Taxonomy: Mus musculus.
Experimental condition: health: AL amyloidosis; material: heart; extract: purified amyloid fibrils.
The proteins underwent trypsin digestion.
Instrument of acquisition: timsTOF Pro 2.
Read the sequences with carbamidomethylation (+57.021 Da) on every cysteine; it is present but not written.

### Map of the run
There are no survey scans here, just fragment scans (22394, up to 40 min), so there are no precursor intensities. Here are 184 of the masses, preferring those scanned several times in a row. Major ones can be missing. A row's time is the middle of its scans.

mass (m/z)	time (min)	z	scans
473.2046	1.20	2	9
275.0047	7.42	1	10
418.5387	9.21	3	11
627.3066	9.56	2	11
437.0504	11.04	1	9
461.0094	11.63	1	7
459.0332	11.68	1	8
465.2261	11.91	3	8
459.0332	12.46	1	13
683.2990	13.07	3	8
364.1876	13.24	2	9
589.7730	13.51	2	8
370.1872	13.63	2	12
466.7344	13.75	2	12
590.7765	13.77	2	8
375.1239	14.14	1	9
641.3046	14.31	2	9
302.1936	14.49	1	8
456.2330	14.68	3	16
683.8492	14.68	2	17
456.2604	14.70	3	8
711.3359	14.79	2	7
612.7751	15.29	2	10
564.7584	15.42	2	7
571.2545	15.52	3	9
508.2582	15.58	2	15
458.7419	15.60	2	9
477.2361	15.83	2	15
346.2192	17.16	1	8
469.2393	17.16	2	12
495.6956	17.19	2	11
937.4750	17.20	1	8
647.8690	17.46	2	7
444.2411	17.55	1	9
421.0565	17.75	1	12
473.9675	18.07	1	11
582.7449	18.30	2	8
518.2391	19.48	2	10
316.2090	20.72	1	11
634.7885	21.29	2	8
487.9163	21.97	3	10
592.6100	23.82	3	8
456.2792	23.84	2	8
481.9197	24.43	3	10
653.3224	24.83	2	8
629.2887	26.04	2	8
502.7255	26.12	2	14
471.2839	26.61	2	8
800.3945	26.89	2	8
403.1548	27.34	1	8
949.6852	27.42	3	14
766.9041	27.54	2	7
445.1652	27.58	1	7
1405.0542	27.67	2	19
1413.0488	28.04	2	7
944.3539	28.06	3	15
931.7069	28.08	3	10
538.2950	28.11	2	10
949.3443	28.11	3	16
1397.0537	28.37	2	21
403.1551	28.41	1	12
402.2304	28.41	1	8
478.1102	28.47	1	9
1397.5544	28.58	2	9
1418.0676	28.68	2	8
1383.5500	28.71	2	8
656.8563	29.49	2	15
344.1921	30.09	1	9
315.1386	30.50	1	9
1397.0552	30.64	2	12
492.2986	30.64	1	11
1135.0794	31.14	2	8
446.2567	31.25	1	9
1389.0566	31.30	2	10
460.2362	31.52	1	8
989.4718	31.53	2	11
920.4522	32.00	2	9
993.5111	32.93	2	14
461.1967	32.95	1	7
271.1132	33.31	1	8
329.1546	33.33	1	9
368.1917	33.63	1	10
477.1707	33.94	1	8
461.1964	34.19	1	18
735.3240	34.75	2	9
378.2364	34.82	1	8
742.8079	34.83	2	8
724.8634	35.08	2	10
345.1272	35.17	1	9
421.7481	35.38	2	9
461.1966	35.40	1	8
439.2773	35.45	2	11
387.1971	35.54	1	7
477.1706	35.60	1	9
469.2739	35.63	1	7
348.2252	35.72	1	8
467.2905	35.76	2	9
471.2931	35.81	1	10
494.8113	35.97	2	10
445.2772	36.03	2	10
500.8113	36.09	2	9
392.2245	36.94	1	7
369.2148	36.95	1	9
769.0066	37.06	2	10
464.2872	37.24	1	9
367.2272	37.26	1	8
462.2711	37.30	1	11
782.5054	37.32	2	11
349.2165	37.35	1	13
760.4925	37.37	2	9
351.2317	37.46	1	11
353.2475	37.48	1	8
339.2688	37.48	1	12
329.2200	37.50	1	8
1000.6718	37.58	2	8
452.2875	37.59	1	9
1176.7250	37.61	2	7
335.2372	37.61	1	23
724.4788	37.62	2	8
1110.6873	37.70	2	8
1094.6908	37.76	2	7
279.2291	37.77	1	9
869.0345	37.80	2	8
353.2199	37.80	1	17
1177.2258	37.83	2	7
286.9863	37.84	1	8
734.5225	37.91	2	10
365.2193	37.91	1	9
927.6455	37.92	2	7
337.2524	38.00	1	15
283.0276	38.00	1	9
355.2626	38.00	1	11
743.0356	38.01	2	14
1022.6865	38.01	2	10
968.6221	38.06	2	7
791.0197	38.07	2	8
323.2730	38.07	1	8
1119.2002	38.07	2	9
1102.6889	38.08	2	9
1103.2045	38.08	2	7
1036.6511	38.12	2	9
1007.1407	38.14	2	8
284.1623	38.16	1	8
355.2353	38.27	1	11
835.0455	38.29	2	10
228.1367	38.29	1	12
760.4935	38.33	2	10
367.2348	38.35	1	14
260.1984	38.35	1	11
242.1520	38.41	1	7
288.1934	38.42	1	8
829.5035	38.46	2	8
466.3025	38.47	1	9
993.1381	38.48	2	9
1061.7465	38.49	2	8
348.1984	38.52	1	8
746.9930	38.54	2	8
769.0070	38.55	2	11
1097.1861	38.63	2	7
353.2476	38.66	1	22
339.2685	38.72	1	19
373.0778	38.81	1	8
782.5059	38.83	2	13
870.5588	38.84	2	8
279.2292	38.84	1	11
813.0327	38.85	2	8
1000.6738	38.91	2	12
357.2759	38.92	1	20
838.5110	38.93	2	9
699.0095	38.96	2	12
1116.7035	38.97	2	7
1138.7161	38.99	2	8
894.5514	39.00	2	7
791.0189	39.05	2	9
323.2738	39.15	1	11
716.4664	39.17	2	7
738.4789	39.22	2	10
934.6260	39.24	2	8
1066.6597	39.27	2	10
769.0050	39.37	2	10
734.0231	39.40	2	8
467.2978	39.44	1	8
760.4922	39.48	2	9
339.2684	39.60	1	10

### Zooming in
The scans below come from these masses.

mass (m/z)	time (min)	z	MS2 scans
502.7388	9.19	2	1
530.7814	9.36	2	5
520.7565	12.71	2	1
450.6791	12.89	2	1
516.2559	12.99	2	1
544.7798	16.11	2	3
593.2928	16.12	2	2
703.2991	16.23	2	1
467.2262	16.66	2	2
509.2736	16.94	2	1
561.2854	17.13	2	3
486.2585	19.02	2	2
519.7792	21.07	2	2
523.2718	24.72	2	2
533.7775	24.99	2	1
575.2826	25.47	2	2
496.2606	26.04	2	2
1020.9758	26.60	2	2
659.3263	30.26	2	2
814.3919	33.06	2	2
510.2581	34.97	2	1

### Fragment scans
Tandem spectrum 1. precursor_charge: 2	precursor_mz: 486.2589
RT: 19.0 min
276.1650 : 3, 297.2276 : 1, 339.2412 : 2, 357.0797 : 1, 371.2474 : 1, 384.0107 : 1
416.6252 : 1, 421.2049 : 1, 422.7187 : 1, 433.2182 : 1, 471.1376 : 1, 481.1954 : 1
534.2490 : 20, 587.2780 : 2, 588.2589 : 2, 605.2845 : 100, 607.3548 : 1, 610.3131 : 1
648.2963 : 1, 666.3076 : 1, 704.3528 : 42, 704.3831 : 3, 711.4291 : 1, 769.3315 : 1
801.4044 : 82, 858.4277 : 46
Proposed peptide: LGPVAEETR
Probability correct: 0.99
Peak annotations:
605.28	y5
801.40	y7
858.43	y8
704.35	y6
534.25	y4
276.17	y2
587.28	y5-H2O
588.26	y5-NH3
421.20	y8-NH3++

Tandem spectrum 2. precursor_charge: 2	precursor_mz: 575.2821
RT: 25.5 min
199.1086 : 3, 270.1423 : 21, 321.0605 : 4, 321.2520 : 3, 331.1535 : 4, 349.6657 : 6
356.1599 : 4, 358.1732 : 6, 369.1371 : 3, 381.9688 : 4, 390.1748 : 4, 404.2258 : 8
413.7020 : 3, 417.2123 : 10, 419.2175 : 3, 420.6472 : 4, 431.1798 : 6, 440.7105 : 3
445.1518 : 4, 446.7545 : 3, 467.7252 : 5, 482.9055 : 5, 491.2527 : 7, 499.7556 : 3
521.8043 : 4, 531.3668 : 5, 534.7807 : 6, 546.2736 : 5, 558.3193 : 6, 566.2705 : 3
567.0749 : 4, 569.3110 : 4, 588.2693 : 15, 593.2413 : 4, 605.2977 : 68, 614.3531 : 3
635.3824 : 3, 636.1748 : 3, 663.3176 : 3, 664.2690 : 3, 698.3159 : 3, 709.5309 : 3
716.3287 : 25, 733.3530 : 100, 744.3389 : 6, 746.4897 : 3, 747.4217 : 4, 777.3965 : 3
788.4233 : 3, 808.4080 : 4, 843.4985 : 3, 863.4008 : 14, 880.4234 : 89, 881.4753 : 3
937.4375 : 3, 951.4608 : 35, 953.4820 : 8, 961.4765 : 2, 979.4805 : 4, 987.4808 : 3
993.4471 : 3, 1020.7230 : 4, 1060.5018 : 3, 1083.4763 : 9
Proposed peptide: (fo)-AVAFQNSQTR
Probability correct: 0.85
Peak annotations:
733.35	y6
880.42	y7
605.30	y5
951.46	y8
716.33	y6-NH3
270.14	b3
588.27	y5-NH3
863.40	y7-NH3
417.21	b4
404.23	y3
491.25	y4
358.17	y6-H2O++
467.73	y8-NH3++
390.17	internal FQN
566.27	precursor-H2O++
440.71	y7++
199.11	b2

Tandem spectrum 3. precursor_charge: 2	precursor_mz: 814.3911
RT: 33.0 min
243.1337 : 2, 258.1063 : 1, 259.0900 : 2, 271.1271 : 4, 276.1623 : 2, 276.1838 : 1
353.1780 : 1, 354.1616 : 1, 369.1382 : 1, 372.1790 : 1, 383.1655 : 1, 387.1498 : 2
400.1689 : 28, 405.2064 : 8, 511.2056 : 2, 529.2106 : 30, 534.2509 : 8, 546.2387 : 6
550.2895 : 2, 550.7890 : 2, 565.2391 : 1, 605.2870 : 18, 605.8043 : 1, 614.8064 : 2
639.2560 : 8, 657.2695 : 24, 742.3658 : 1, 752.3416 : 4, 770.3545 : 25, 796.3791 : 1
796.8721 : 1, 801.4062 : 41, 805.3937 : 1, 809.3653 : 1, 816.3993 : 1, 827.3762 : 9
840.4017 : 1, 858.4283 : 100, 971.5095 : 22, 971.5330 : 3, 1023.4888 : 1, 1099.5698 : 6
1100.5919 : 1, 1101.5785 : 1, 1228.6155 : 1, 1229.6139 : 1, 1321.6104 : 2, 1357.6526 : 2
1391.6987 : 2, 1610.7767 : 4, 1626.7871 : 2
Compared with scan 1, the neutral mass is about 656.26 Da heavier. Shared peaks include that scan's y2, y4, y5, y7 and y8.
Proposed peptide: (fo)-ELEEQLGPVAEETR
Probability correct: 0.85
Peak annotations:
858.43	y8
801.41	y7
529.21	b4
400.17	b3
770.35	b6
657.27	b5
971.51	y9
605.29	y5
827.38	b7
534.25	y4
639.26	b5-H2O
405.21	y3
1099.57	y10
752.34	b6-H2O
271.13	b2
387.15	internal EEQ
550.79	y10++ M+1
550.29	y10++
511.21	b4-H2O
1357.65	y12
614.81	y11++
276.16	y2
259.09	internal EE
243.13	a2
809.37	b7-H2O
1229.61	y11 M+1
1228.62	y11
805.39	precursor-H2O++
605.80	y11-H2O++
258.11	internal EQ
372.18	a3
369.14	internal EEQ-H2O
1023.49	b9

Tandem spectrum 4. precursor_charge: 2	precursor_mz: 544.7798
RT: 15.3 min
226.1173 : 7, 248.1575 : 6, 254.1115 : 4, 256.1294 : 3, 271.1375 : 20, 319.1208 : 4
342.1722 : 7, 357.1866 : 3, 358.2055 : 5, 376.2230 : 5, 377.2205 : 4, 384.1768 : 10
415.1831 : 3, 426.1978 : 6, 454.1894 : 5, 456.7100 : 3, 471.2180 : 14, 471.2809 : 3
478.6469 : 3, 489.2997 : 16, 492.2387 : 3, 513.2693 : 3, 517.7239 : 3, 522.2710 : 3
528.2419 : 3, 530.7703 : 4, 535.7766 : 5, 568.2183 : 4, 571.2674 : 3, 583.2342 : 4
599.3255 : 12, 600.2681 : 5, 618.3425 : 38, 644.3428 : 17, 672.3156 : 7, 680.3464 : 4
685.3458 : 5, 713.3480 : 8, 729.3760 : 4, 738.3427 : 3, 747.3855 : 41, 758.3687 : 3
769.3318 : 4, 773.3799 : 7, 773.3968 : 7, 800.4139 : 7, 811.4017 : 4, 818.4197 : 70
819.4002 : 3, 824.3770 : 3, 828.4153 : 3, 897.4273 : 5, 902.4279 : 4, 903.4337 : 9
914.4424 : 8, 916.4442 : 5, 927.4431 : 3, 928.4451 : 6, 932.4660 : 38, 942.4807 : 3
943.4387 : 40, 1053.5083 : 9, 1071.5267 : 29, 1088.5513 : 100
Proposed peptide: (fo)-KNAEELQTK
Probability correct: 0.60
Other candidates: K(fo)NAEELQTK (confidence 0.30)
The peaks do not settle the modification site.
Peak annotations, assuming the first:
1088.55	precursor
818.42	y7
747.39	y6
618.34	y5
932.47	y8
271.14	b2
489.30	y4
471.22	b4
914.44	y8-H2O
713.35	b6
342.17	b3
800.41	y7-H2O
248.16	y2
535.78	precursor-H2O++
685.35	a6
376.22	y3
454.19	b4-NH3
358.21	y3-H2O
600.27	b5
254.11	b2-NH3
583.23	b5-NH3
729.38	y6-H2O
824.38	b7-NH3

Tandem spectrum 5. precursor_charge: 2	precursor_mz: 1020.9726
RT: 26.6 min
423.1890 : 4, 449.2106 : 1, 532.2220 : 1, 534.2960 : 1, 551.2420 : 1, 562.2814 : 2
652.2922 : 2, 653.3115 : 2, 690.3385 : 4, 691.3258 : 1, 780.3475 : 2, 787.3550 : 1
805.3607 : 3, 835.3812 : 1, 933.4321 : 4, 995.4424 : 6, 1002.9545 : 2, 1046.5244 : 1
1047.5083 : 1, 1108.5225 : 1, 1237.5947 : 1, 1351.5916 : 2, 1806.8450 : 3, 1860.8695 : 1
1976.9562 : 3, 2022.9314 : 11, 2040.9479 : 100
Proposed peptide: YAVDLQDQINTQTQEM(ox)K
Probability correct: 0.99
Peak annotations:
2040.95	precursor
995.44	y8
690.34	b6
423.19	y3
933.43	b8
805.36	b7
1806.85	y15
780.35	y6
652.29	y5
1351.59	y11
562.28	b5
551.24	y4
1108.52	y9
1046.52	b9
787.36	b7-H2O
1860.87	y16-NH3

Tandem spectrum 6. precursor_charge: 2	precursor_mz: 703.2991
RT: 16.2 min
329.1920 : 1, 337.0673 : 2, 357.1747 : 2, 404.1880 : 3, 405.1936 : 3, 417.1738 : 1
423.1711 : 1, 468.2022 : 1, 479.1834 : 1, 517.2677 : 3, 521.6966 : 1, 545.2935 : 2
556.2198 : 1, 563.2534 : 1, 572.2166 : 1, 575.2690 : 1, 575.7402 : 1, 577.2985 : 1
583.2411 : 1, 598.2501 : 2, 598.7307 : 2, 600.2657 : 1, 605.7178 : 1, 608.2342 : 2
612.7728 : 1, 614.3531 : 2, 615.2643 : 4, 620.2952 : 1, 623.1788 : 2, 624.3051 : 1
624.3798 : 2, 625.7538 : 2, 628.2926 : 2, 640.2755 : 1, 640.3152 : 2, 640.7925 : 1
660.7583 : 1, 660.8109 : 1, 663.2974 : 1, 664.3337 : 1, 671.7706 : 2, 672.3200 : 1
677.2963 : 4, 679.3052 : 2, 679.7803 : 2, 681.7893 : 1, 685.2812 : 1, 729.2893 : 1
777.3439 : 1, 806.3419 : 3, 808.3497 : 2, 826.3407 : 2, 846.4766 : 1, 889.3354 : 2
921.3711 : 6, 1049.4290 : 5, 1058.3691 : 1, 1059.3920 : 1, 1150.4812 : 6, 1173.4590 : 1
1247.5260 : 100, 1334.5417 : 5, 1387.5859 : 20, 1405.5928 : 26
Proposed peptide: ASPTQDECLDNR
Probability correct: 0.99
Peak annotations:
1247.53	y10
1405.59	precursor
1150.48	y9
921.37	y7
1334.54	y11
1049.43	y8
677.30	y5
615.26	y10-H2O++
806.34	y6
517.27	y4
404.19	y3
889.34	b8
357.17	b4
575.74	y9++
468.20	b5-NH3
583.24	b6-NH3
600.27	b6

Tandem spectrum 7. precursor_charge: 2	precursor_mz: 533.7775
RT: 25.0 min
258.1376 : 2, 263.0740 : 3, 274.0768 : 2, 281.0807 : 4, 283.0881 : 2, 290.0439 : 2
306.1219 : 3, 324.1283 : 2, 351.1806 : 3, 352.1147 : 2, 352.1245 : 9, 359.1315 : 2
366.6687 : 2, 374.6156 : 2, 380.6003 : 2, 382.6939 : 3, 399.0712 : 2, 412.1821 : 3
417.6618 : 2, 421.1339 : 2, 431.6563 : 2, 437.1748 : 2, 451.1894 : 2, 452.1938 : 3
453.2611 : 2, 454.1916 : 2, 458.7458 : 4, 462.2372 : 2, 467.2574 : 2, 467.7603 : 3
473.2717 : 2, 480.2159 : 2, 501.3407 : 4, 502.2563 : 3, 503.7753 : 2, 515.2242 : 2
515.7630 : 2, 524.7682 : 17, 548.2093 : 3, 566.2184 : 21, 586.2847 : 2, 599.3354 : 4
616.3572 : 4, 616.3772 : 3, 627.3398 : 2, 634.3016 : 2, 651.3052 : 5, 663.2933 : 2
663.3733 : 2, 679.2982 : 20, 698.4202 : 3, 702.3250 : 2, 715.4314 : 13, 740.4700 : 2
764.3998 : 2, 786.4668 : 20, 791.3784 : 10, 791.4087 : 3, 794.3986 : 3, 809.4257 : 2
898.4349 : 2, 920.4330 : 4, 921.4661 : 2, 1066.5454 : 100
Proposed peptide: (fo)-DHAVDLIQK
Probability correct: 0.85
Peak annotations:
1066.55	precursor
566.22	b5
679.30	b6
786.47	y7
524.77	precursor-H2O++
715.43	y6
352.12	b3
651.31	a6
281.08	b2
501.34	y4
599.34	y5-NH3
616.36	y5
920.43	b8
548.21	b5-H2O
263.07	b2-H2O
453.26	y8-H2O++
324.13	a3
451.19	b4

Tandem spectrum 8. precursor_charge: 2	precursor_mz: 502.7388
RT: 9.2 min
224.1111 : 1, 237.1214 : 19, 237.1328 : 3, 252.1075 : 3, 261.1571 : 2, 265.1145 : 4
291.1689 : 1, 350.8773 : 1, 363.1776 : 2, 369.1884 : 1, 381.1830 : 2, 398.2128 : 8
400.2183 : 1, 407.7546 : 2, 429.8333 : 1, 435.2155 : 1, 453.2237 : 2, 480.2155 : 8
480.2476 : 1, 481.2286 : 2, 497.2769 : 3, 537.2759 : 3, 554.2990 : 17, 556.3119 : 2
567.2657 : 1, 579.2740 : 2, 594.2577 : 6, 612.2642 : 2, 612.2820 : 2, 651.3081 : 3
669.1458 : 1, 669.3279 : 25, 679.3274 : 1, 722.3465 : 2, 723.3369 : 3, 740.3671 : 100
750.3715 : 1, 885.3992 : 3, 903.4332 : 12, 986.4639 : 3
Proposed peptide: TYADGVHNK
Probability correct: 0.99
Peak annotations:
740.37	y7
669.33	y6
237.12	a2
554.30	y5
903.43	y8
398.21	y3
265.11	b2
497.28	y4
537.28	y5-NH3
651.31	y6-H2O
252.11	internal HN
237.13	internal VH
723.34	y7-NH3
722.35	y7-H2O
261.16	y2
381.18	y3-NH3
224.11	internal HN-CO
480.25	y4-NH3

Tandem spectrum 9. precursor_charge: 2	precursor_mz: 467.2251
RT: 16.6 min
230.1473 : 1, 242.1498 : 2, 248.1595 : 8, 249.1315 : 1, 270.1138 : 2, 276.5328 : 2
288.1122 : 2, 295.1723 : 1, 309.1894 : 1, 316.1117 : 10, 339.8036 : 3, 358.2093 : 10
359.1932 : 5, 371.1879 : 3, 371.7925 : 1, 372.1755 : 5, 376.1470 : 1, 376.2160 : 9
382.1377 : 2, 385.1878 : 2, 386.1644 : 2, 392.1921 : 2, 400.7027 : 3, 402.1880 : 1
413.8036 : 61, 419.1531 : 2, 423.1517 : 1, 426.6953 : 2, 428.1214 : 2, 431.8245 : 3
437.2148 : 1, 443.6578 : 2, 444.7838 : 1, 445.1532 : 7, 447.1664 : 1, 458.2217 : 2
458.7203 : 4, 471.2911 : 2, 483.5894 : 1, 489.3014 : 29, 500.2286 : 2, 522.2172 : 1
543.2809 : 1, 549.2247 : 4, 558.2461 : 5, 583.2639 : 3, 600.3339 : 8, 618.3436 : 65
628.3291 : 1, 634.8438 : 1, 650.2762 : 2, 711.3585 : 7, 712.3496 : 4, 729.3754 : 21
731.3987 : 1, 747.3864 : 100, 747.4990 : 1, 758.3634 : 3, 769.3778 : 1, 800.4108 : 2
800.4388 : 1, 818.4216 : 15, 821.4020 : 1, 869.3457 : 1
Proposed peptide: N(deam)AEELQTK
Probability correct: 0.99
Peak annotations:
747.39	y6
618.34	y5
489.30	y4
729.38	y6-H2O
818.42	y7
358.21	y3-H2O
316.11	b3
376.22	y3
600.33	y5-H2O
248.16	y2
445.15	b4
359.19	y3-NH3
372.18	internal EEL
371.19	internal ELQ
458.22	precursor-H2O++
800.41	y7-H2O
242.15	internal LQ
471.29	y4-H2O
230.15	y2-H2O

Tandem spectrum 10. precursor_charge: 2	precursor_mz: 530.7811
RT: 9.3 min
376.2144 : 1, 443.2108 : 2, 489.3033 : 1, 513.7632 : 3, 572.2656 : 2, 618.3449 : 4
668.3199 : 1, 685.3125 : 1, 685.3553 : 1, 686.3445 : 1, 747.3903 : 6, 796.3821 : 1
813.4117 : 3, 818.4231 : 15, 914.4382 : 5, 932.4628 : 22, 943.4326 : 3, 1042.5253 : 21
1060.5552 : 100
Against scan 9, this peptide measures about 127.11 Da heavier. The peaks in common include scan 9's y3, y4, y5, y6 and y7. Moved by the same mass: scan 9's b4 to 572.27 (b5 here).
Proposed peptide: KNAEELQTK
Probability correct: 0.99
Peak annotations:
1060.56	precursor
932.46	y8
818.42	y7
747.39	y6
618.34	y5
813.41	b7
572.27	b5
443.21	internal AEEL
376.21	y3
489.30	y4
796.38	b7-NH3
668.32	b6-NH3
685.36	b6

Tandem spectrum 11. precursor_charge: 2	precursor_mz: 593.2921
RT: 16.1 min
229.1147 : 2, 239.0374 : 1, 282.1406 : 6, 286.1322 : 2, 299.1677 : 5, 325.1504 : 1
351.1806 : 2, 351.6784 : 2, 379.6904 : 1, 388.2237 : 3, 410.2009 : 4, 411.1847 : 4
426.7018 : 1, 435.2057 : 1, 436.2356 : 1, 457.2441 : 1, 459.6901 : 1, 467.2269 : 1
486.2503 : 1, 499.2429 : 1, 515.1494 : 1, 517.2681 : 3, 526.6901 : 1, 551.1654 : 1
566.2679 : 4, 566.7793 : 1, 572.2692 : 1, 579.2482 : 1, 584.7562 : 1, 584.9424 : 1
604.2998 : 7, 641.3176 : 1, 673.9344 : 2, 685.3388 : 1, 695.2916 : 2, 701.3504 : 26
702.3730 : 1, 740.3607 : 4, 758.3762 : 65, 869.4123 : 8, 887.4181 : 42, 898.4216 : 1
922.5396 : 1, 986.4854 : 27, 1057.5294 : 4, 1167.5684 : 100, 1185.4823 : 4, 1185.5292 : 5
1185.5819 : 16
Proposed peptide: QAVEGPSENVR
Probability correct: 0.99
Peak annotations:
758.38	y7
887.42	y8
986.49	y9
701.35	y6
1185.58	precursor
869.41	y8-H2O
604.30	y5
282.14	b3-NH3
299.17	b3
411.18	b4-NH3
1057.53	y10
410.20	b4-H2O
740.36	y7-H2O
517.27	y4
388.22	y3
229.11	internal VE
351.18	y6++
467.23	b5-H2O
435.21	y8-H2O++
379.69	y7++

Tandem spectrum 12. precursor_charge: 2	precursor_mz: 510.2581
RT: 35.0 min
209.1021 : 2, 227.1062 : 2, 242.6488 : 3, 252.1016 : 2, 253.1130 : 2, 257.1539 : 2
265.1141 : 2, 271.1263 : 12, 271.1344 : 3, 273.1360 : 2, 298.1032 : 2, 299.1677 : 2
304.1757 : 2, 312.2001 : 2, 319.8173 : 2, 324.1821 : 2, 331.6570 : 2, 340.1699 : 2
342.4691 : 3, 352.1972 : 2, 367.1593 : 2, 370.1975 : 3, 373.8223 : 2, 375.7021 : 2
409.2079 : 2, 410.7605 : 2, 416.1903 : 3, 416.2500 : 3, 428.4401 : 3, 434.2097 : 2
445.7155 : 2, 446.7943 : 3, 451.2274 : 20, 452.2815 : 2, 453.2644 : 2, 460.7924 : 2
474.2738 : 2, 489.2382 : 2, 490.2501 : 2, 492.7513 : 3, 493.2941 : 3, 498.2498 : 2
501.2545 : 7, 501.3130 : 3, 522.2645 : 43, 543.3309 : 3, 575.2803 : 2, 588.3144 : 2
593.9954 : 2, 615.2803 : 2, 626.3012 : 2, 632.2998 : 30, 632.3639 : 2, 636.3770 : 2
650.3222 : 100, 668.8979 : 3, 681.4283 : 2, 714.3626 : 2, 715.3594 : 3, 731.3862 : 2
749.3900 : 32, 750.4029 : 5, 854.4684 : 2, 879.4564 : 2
Proposed peptide: (fo)-LEVQAFER
Probability correct: 0.85
Peak annotations:
650.32	y5
522.26	y4
749.39	y6
451.23	y3
271.13	b2
501.25	precursor-H2O++
370.20	b3
731.39	y6-H2O
299.17	internal VQA
498.25	b4

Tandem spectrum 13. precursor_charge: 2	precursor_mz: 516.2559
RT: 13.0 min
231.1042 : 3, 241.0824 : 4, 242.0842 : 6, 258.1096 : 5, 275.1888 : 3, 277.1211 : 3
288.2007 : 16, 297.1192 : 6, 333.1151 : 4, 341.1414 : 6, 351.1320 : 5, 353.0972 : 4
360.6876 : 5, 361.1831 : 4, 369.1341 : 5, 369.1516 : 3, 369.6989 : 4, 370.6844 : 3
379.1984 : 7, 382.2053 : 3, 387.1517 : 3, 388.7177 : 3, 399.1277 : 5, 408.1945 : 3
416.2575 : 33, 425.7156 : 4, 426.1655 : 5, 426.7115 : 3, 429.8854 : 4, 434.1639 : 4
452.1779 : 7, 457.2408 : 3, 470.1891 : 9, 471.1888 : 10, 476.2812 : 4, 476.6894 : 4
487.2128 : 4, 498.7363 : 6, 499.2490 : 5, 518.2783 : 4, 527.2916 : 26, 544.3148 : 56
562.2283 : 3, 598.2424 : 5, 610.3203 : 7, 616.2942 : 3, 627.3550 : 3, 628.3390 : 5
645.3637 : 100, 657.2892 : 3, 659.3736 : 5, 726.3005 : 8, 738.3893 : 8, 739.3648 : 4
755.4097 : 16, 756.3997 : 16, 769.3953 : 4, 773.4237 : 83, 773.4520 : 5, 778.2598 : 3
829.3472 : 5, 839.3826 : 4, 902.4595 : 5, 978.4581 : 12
Proposed peptide: EEQTQQIR
Probability correct: 0.99
Peak annotations:
645.36	y5
773.42	y6
544.31	y4
416.26	y3
527.29	y4-NH3
756.40	y6-NH3
288.20	y2
755.41	y6-H2O
470.19	b4-H2O
726.30	b6-H2O
598.24	b5-H2O
628.34	y5-NH3
369.13	b3-H2O
902.46	y7
487.21	internal EQTQ
241.08	b2-H2O
839.38	b7-H2O
387.15	b3
627.36	y5-H2O

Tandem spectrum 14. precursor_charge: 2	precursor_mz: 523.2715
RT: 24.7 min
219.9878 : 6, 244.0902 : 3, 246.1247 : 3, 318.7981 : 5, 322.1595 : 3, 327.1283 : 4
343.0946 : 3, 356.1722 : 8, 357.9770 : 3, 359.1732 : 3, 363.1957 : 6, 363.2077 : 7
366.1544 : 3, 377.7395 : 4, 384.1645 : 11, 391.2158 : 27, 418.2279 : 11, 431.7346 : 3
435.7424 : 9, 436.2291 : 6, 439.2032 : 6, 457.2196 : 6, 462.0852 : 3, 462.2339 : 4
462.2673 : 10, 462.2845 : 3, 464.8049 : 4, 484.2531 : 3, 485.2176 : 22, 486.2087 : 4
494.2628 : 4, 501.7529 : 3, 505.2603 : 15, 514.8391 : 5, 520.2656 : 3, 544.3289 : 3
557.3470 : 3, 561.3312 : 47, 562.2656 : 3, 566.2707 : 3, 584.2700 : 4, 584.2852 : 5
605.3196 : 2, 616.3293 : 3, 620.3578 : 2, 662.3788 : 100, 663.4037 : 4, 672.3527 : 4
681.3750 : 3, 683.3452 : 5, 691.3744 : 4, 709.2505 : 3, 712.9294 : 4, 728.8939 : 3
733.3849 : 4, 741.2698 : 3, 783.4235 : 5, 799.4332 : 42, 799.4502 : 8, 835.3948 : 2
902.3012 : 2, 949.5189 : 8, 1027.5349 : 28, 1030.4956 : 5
Proposed peptide: (fo)-FAHTVVTSR
Probability correct: 0.80
Peak annotations:
662.38	y6
561.33	y5
391.22	y7-H2O++
485.22	b4
384.16	b3
462.27	y4
435.74	y8++
356.17	a3
799.45	y7
457.22	a4
363.20	y3
683.35	b6
584.29	b5
566.27	b5-H2O
366.15	b3-H2O

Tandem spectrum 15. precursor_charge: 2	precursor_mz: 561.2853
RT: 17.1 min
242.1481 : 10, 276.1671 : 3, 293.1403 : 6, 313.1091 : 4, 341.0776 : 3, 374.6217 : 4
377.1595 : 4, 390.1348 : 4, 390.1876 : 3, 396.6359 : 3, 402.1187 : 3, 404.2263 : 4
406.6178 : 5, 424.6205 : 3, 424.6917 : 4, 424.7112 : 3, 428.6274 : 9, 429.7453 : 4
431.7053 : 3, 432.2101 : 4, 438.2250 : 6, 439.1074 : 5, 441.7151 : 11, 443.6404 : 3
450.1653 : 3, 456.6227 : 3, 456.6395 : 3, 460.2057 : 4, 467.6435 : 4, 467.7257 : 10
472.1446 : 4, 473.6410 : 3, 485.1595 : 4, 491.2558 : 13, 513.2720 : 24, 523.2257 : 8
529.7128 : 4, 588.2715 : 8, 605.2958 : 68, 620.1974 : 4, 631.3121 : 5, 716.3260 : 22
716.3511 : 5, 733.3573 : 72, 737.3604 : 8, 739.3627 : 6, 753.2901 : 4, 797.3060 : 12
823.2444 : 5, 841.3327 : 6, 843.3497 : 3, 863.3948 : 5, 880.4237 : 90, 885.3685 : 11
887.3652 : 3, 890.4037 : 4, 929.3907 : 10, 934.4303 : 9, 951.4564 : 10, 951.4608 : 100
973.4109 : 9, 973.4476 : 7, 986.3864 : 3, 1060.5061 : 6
Compared with scan 2, the neutral mass is about 27.99 Da lighter. The peaks in common include scan 2's y3, y4, y5, y6, y7 and y8. Shifted by that mass: scan 2's b3 to 242.15.
Proposed peptide: AVAFQNSQTR
Probability correct: 0.99
Peak annotations:
951.46	y8
880.42	y7
733.36	y6
605.30	y5
716.33	y6-NH3
491.26	y4
242.15	b3
467.73	y8-NH3++
934.43	y8-NH3
588.27	y5-NH3
863.39	y7-NH3
631.31	b6
432.21	y7-NH3++
404.23	y3
431.71	y7-H2O++
276.17	y2

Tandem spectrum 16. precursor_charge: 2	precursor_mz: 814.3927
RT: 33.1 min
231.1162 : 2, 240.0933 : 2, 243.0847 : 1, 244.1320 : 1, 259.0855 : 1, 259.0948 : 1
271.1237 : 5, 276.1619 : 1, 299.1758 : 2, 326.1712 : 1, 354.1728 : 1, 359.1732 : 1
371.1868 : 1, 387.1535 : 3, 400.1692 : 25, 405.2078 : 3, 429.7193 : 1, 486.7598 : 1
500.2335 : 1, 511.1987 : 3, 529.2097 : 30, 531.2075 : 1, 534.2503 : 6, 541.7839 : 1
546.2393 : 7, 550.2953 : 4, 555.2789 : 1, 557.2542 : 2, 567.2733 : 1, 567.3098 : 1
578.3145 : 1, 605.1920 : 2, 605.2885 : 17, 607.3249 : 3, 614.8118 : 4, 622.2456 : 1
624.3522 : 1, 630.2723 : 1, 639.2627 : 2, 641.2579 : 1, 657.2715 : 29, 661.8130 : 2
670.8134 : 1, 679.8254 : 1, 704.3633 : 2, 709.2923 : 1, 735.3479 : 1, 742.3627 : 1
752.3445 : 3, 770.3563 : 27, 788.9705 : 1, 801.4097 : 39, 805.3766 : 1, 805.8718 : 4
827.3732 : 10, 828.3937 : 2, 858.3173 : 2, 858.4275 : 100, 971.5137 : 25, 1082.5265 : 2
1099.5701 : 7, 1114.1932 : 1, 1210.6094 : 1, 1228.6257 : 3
The same precursor as scan 3 and at about the same time. Recurring here: that scan's y5, y7, y8, y9, y10, y10++, y11 and y11++.
Proposed peptide: (fo)-ELEEQLGPVAEETR
Probability correct: 0.90
Peak annotations:
858.43	y8
801.41	y7
529.21	b4
657.27	b5
770.36	b6
971.51	y9
400.17	b3
605.29	y5
827.37	b7
1099.57	y10
534.25	y4
614.81	y11++
550.30	y10++
805.87	precursor-NH3++
511.20	b4-H2O
387.15	internal EEQ
1228.63	y11
405.21	y3
752.34	b6-H2O
639.26	b5-H2O
704.36	y6
429.72	y8++
276.16	y2
670.81	y12-NH3++
1210.61	y11-H2O
500.23	internal LEEQ
742.36	a6

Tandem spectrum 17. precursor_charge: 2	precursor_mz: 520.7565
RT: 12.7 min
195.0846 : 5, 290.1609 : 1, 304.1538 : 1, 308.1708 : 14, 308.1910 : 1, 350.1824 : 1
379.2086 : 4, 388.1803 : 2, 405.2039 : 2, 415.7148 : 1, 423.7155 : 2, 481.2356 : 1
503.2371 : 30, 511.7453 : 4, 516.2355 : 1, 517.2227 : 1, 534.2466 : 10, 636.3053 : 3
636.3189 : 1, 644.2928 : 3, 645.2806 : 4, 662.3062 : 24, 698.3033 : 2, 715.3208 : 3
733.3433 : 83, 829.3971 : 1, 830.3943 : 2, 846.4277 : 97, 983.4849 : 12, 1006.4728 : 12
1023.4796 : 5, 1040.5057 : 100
Proposed peptide: GHLAQETER
Probability correct: 0.99
Peak annotations:
1040.51	precursor
846.43	y7
733.34	y6
662.31	y5
308.17	b3
983.48	y8
534.25	y4
195.08	b2
379.21	b4
511.75	precursor-H2O++
645.28	y5-NH3
636.31	b6
715.32	y6-H2O
644.29	y5-H2O
405.20	y3
388.18	y3-NH3
423.72	y7++
304.15	y2
517.22	y4-NH3
516.24	y4-H2O
829.40	y7-NH3
290.16	b3-H2O

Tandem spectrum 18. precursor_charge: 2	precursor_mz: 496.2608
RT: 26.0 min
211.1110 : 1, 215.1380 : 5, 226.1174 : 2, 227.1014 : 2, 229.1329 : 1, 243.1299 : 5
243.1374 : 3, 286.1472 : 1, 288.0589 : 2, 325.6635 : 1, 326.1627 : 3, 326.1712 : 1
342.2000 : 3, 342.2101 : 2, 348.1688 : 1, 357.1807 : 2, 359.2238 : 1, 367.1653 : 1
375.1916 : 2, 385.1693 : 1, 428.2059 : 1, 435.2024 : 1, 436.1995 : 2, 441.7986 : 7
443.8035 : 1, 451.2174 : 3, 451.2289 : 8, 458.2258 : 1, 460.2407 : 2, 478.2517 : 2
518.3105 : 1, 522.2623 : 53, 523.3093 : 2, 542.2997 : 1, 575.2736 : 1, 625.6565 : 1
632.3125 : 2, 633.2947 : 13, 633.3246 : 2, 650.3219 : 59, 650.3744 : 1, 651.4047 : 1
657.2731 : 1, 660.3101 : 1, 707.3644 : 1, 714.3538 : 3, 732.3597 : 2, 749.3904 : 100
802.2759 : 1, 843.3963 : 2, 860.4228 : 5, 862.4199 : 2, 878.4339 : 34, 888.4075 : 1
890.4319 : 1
Against scan 12, this peptide measures about 27.99 Da lighter. Recurring here: scan 12's y3, y4, y5 and y6. Shifted by that mass: scan 12's b2 to 243.14, b3 to 342.20.
Proposed peptide: LEVQAFER
Probability correct: 0.99
Peak annotations:
749.39	y6
650.32	y5
522.26	y4
878.43	y7
633.29	y5-NH3
451.23	y3
860.42	y7-H2O
215.14	a2
342.20	b3
243.14	b2
375.19	y6++
632.31	y5-H2O
732.36	y6-NH3
325.66	y5++
286.15	y2-H2O

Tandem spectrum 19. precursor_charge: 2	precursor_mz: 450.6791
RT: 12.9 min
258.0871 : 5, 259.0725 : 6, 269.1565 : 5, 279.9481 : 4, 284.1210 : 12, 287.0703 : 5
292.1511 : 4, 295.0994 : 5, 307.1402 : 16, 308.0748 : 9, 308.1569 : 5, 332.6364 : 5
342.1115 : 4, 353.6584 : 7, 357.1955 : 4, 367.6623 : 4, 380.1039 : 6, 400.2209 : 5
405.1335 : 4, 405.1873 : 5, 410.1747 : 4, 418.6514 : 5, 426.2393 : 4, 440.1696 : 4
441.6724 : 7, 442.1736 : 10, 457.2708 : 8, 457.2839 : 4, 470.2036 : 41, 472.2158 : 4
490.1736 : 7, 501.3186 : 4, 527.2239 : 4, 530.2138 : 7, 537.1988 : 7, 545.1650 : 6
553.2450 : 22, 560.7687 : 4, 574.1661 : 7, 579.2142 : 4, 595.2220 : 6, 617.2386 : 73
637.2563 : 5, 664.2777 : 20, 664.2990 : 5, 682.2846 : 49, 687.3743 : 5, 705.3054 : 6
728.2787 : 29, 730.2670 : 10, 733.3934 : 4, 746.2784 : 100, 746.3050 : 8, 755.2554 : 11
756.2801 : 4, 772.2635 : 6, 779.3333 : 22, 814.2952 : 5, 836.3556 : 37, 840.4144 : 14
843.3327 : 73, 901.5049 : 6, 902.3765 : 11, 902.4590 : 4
Proposed peptide: GPEM(ox)YCK
Probability correct: 0.95
Peak annotations:
746.28	y5
617.24	y4
843.33	y6
682.28	y5-CH4SO
470.20	y3
779.33	y6-CH4SO
307.14	y2
284.12	b3
441.67	precursor-H2O++
537.20	internal PEM(ox)Y

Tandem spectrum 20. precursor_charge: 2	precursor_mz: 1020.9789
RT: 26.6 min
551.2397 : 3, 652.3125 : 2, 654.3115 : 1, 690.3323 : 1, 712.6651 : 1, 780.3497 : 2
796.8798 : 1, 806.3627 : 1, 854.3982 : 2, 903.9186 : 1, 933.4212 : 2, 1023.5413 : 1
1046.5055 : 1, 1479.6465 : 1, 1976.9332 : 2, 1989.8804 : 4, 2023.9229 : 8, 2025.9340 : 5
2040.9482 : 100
Same precursor as scan 5 and at about the same time. Shared peaks include scan 5's b6, b8, b9, y4 and y6.
Proposed peptide: YAVDLQDQINTQTQEM(ox)K
Probability correct: 0.90
Peak annotations:
551.24	y4
854.40	y14++
780.35	y6
933.42	b8
903.92	y15++
1046.51	b9
1479.65	y12
690.33	b6
796.88	y13++

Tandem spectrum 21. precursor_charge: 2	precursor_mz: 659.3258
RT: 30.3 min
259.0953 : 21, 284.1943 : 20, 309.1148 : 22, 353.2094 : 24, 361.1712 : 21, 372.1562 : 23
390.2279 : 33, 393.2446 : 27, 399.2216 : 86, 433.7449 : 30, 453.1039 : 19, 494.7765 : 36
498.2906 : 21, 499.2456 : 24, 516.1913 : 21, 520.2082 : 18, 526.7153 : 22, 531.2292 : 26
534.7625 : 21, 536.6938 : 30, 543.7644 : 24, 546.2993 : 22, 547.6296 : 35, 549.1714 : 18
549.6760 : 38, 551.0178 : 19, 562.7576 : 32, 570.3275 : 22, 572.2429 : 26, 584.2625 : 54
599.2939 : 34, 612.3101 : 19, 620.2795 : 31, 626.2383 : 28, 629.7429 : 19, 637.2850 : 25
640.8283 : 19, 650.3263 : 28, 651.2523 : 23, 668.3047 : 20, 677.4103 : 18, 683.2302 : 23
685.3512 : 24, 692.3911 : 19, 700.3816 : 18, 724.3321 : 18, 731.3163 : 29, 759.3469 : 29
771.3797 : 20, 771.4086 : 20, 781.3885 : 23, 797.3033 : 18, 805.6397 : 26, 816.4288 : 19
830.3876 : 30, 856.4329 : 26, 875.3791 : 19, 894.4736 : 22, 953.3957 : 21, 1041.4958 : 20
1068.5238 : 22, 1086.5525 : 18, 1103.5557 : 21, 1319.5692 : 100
Proposed peptide: AVLDVAETGTEAAA
Probability correct: 0.99
Peak annotations:
399.22	b4
620.28	y7
731.32	y8-H2O
650.33	precursor-H2O++
856.43	b9
1068.52	b11-H2O
498.29	b5
361.17	y4
284.19	b3

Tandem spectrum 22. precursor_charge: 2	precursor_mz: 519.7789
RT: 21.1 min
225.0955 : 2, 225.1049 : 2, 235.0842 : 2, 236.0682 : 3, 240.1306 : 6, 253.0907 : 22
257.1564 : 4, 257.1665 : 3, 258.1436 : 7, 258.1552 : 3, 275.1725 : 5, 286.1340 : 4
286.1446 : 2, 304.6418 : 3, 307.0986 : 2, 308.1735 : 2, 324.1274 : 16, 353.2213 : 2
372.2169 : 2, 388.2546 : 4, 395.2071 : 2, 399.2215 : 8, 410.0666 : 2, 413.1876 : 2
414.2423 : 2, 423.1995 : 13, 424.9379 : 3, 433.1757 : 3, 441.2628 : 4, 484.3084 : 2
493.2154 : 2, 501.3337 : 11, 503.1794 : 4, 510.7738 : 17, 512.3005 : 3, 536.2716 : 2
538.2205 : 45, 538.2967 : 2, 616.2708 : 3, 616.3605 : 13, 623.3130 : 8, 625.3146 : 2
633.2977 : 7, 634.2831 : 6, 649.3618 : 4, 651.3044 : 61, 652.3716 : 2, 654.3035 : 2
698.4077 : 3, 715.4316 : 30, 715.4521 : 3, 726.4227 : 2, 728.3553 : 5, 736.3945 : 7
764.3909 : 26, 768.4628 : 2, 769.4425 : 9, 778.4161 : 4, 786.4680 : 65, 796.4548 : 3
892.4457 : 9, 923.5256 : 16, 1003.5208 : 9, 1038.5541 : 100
Relative to scan 7, this peptide measures about 28.00 Da lighter. The peaks in common include scan 7's y4, y5, y6 and y7. Shifted by that mass: that scan's b2 to 253.09, b3 to 324.13, b4 to 423.20, b5 to 538.22, b6 to 651.30.
Proposed peptide: DHAVDLIQK
Probability correct: 0.99
Peak annotations:
1038.55	precursor
786.47	y7
651.30	b6
538.22	b5
715.43	y6
764.39	b7
253.09	b2
510.77	precursor-H2O++
324.13	b3
923.53	y8
423.20	b4
616.36	y5
501.33	y4
892.45	b8
769.44	y7-NH3
623.31	a6
399.22	internal AVDL
633.30	b6-H2O
258.14	y2-NH3
736.39	a7
275.17	y2
388.25	y3
698.41	y6-NH3
235.08	b2-H2O
768.46	y7-H2O
225.10	a2
484.31	y4-NH3

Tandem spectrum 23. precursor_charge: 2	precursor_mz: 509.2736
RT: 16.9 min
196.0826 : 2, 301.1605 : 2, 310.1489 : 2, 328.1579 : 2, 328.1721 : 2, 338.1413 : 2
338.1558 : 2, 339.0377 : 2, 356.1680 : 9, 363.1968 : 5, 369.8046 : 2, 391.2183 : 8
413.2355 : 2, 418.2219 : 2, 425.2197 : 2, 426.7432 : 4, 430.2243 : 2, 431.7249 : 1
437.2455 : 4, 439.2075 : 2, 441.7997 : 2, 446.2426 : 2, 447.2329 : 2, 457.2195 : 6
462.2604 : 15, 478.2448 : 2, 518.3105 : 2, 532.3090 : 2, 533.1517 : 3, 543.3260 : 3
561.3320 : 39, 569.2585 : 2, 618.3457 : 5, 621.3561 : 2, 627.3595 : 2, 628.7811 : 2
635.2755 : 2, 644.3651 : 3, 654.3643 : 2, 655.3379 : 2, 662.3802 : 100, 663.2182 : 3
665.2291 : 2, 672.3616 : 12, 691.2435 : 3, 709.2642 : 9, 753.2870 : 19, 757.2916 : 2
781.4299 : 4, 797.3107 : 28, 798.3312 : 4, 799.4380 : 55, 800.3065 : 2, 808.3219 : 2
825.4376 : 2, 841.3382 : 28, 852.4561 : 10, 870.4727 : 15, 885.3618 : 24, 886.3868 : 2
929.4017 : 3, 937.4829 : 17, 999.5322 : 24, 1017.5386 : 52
Proposed peptide: FAHTVVTSR
Probability correct: 0.99
Peak annotations:
662.38	y6
799.44	y7
1017.54	precursor
561.33	y5
870.47	y8
462.26	y4
852.46	y8-H2O
356.17	b3
391.22	y7-H2O++
457.22	b4
363.20	y3
781.43	y7-H2O
437.25	internal HTVV
644.37	y6-H2O
543.33	y5-H2O
338.16	b3-H2O
328.17	a3
439.21	b4-H2O
310.15	internal AHT

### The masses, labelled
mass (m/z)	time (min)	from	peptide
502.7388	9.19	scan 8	TYADGVHNK
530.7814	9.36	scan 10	KNAEELQTK
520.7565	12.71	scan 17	GHLAQETER
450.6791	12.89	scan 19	GPEM(ox)YCK
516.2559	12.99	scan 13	EEQTQQIR
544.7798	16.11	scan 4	(fo)-KNAEELQTK (site uncertain)
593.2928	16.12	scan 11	QAVEGPSENVR
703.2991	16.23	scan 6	ASPTQDECLDNR
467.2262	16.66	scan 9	N(deam)AEELQTK
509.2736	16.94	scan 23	FAHTVVTSR
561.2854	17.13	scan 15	AVAFQNSQTR
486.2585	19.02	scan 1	LGPVAEETR
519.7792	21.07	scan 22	DHAVDLIQK
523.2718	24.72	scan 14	(fo)-FAHTVVTSR (uncertain)
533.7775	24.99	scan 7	(fo)-DHAVDLIQK
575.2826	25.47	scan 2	(fo)-AVAFQNSQTR
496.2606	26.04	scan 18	LEVQAFER
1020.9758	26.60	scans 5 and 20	YAVDLQDQINTQTQEM(ox)K
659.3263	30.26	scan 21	AVLDVAETGTEAAA
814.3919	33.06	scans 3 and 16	(fo)-ELEEQLGPVAEETR
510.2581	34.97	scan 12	(fo)-LEVQAFER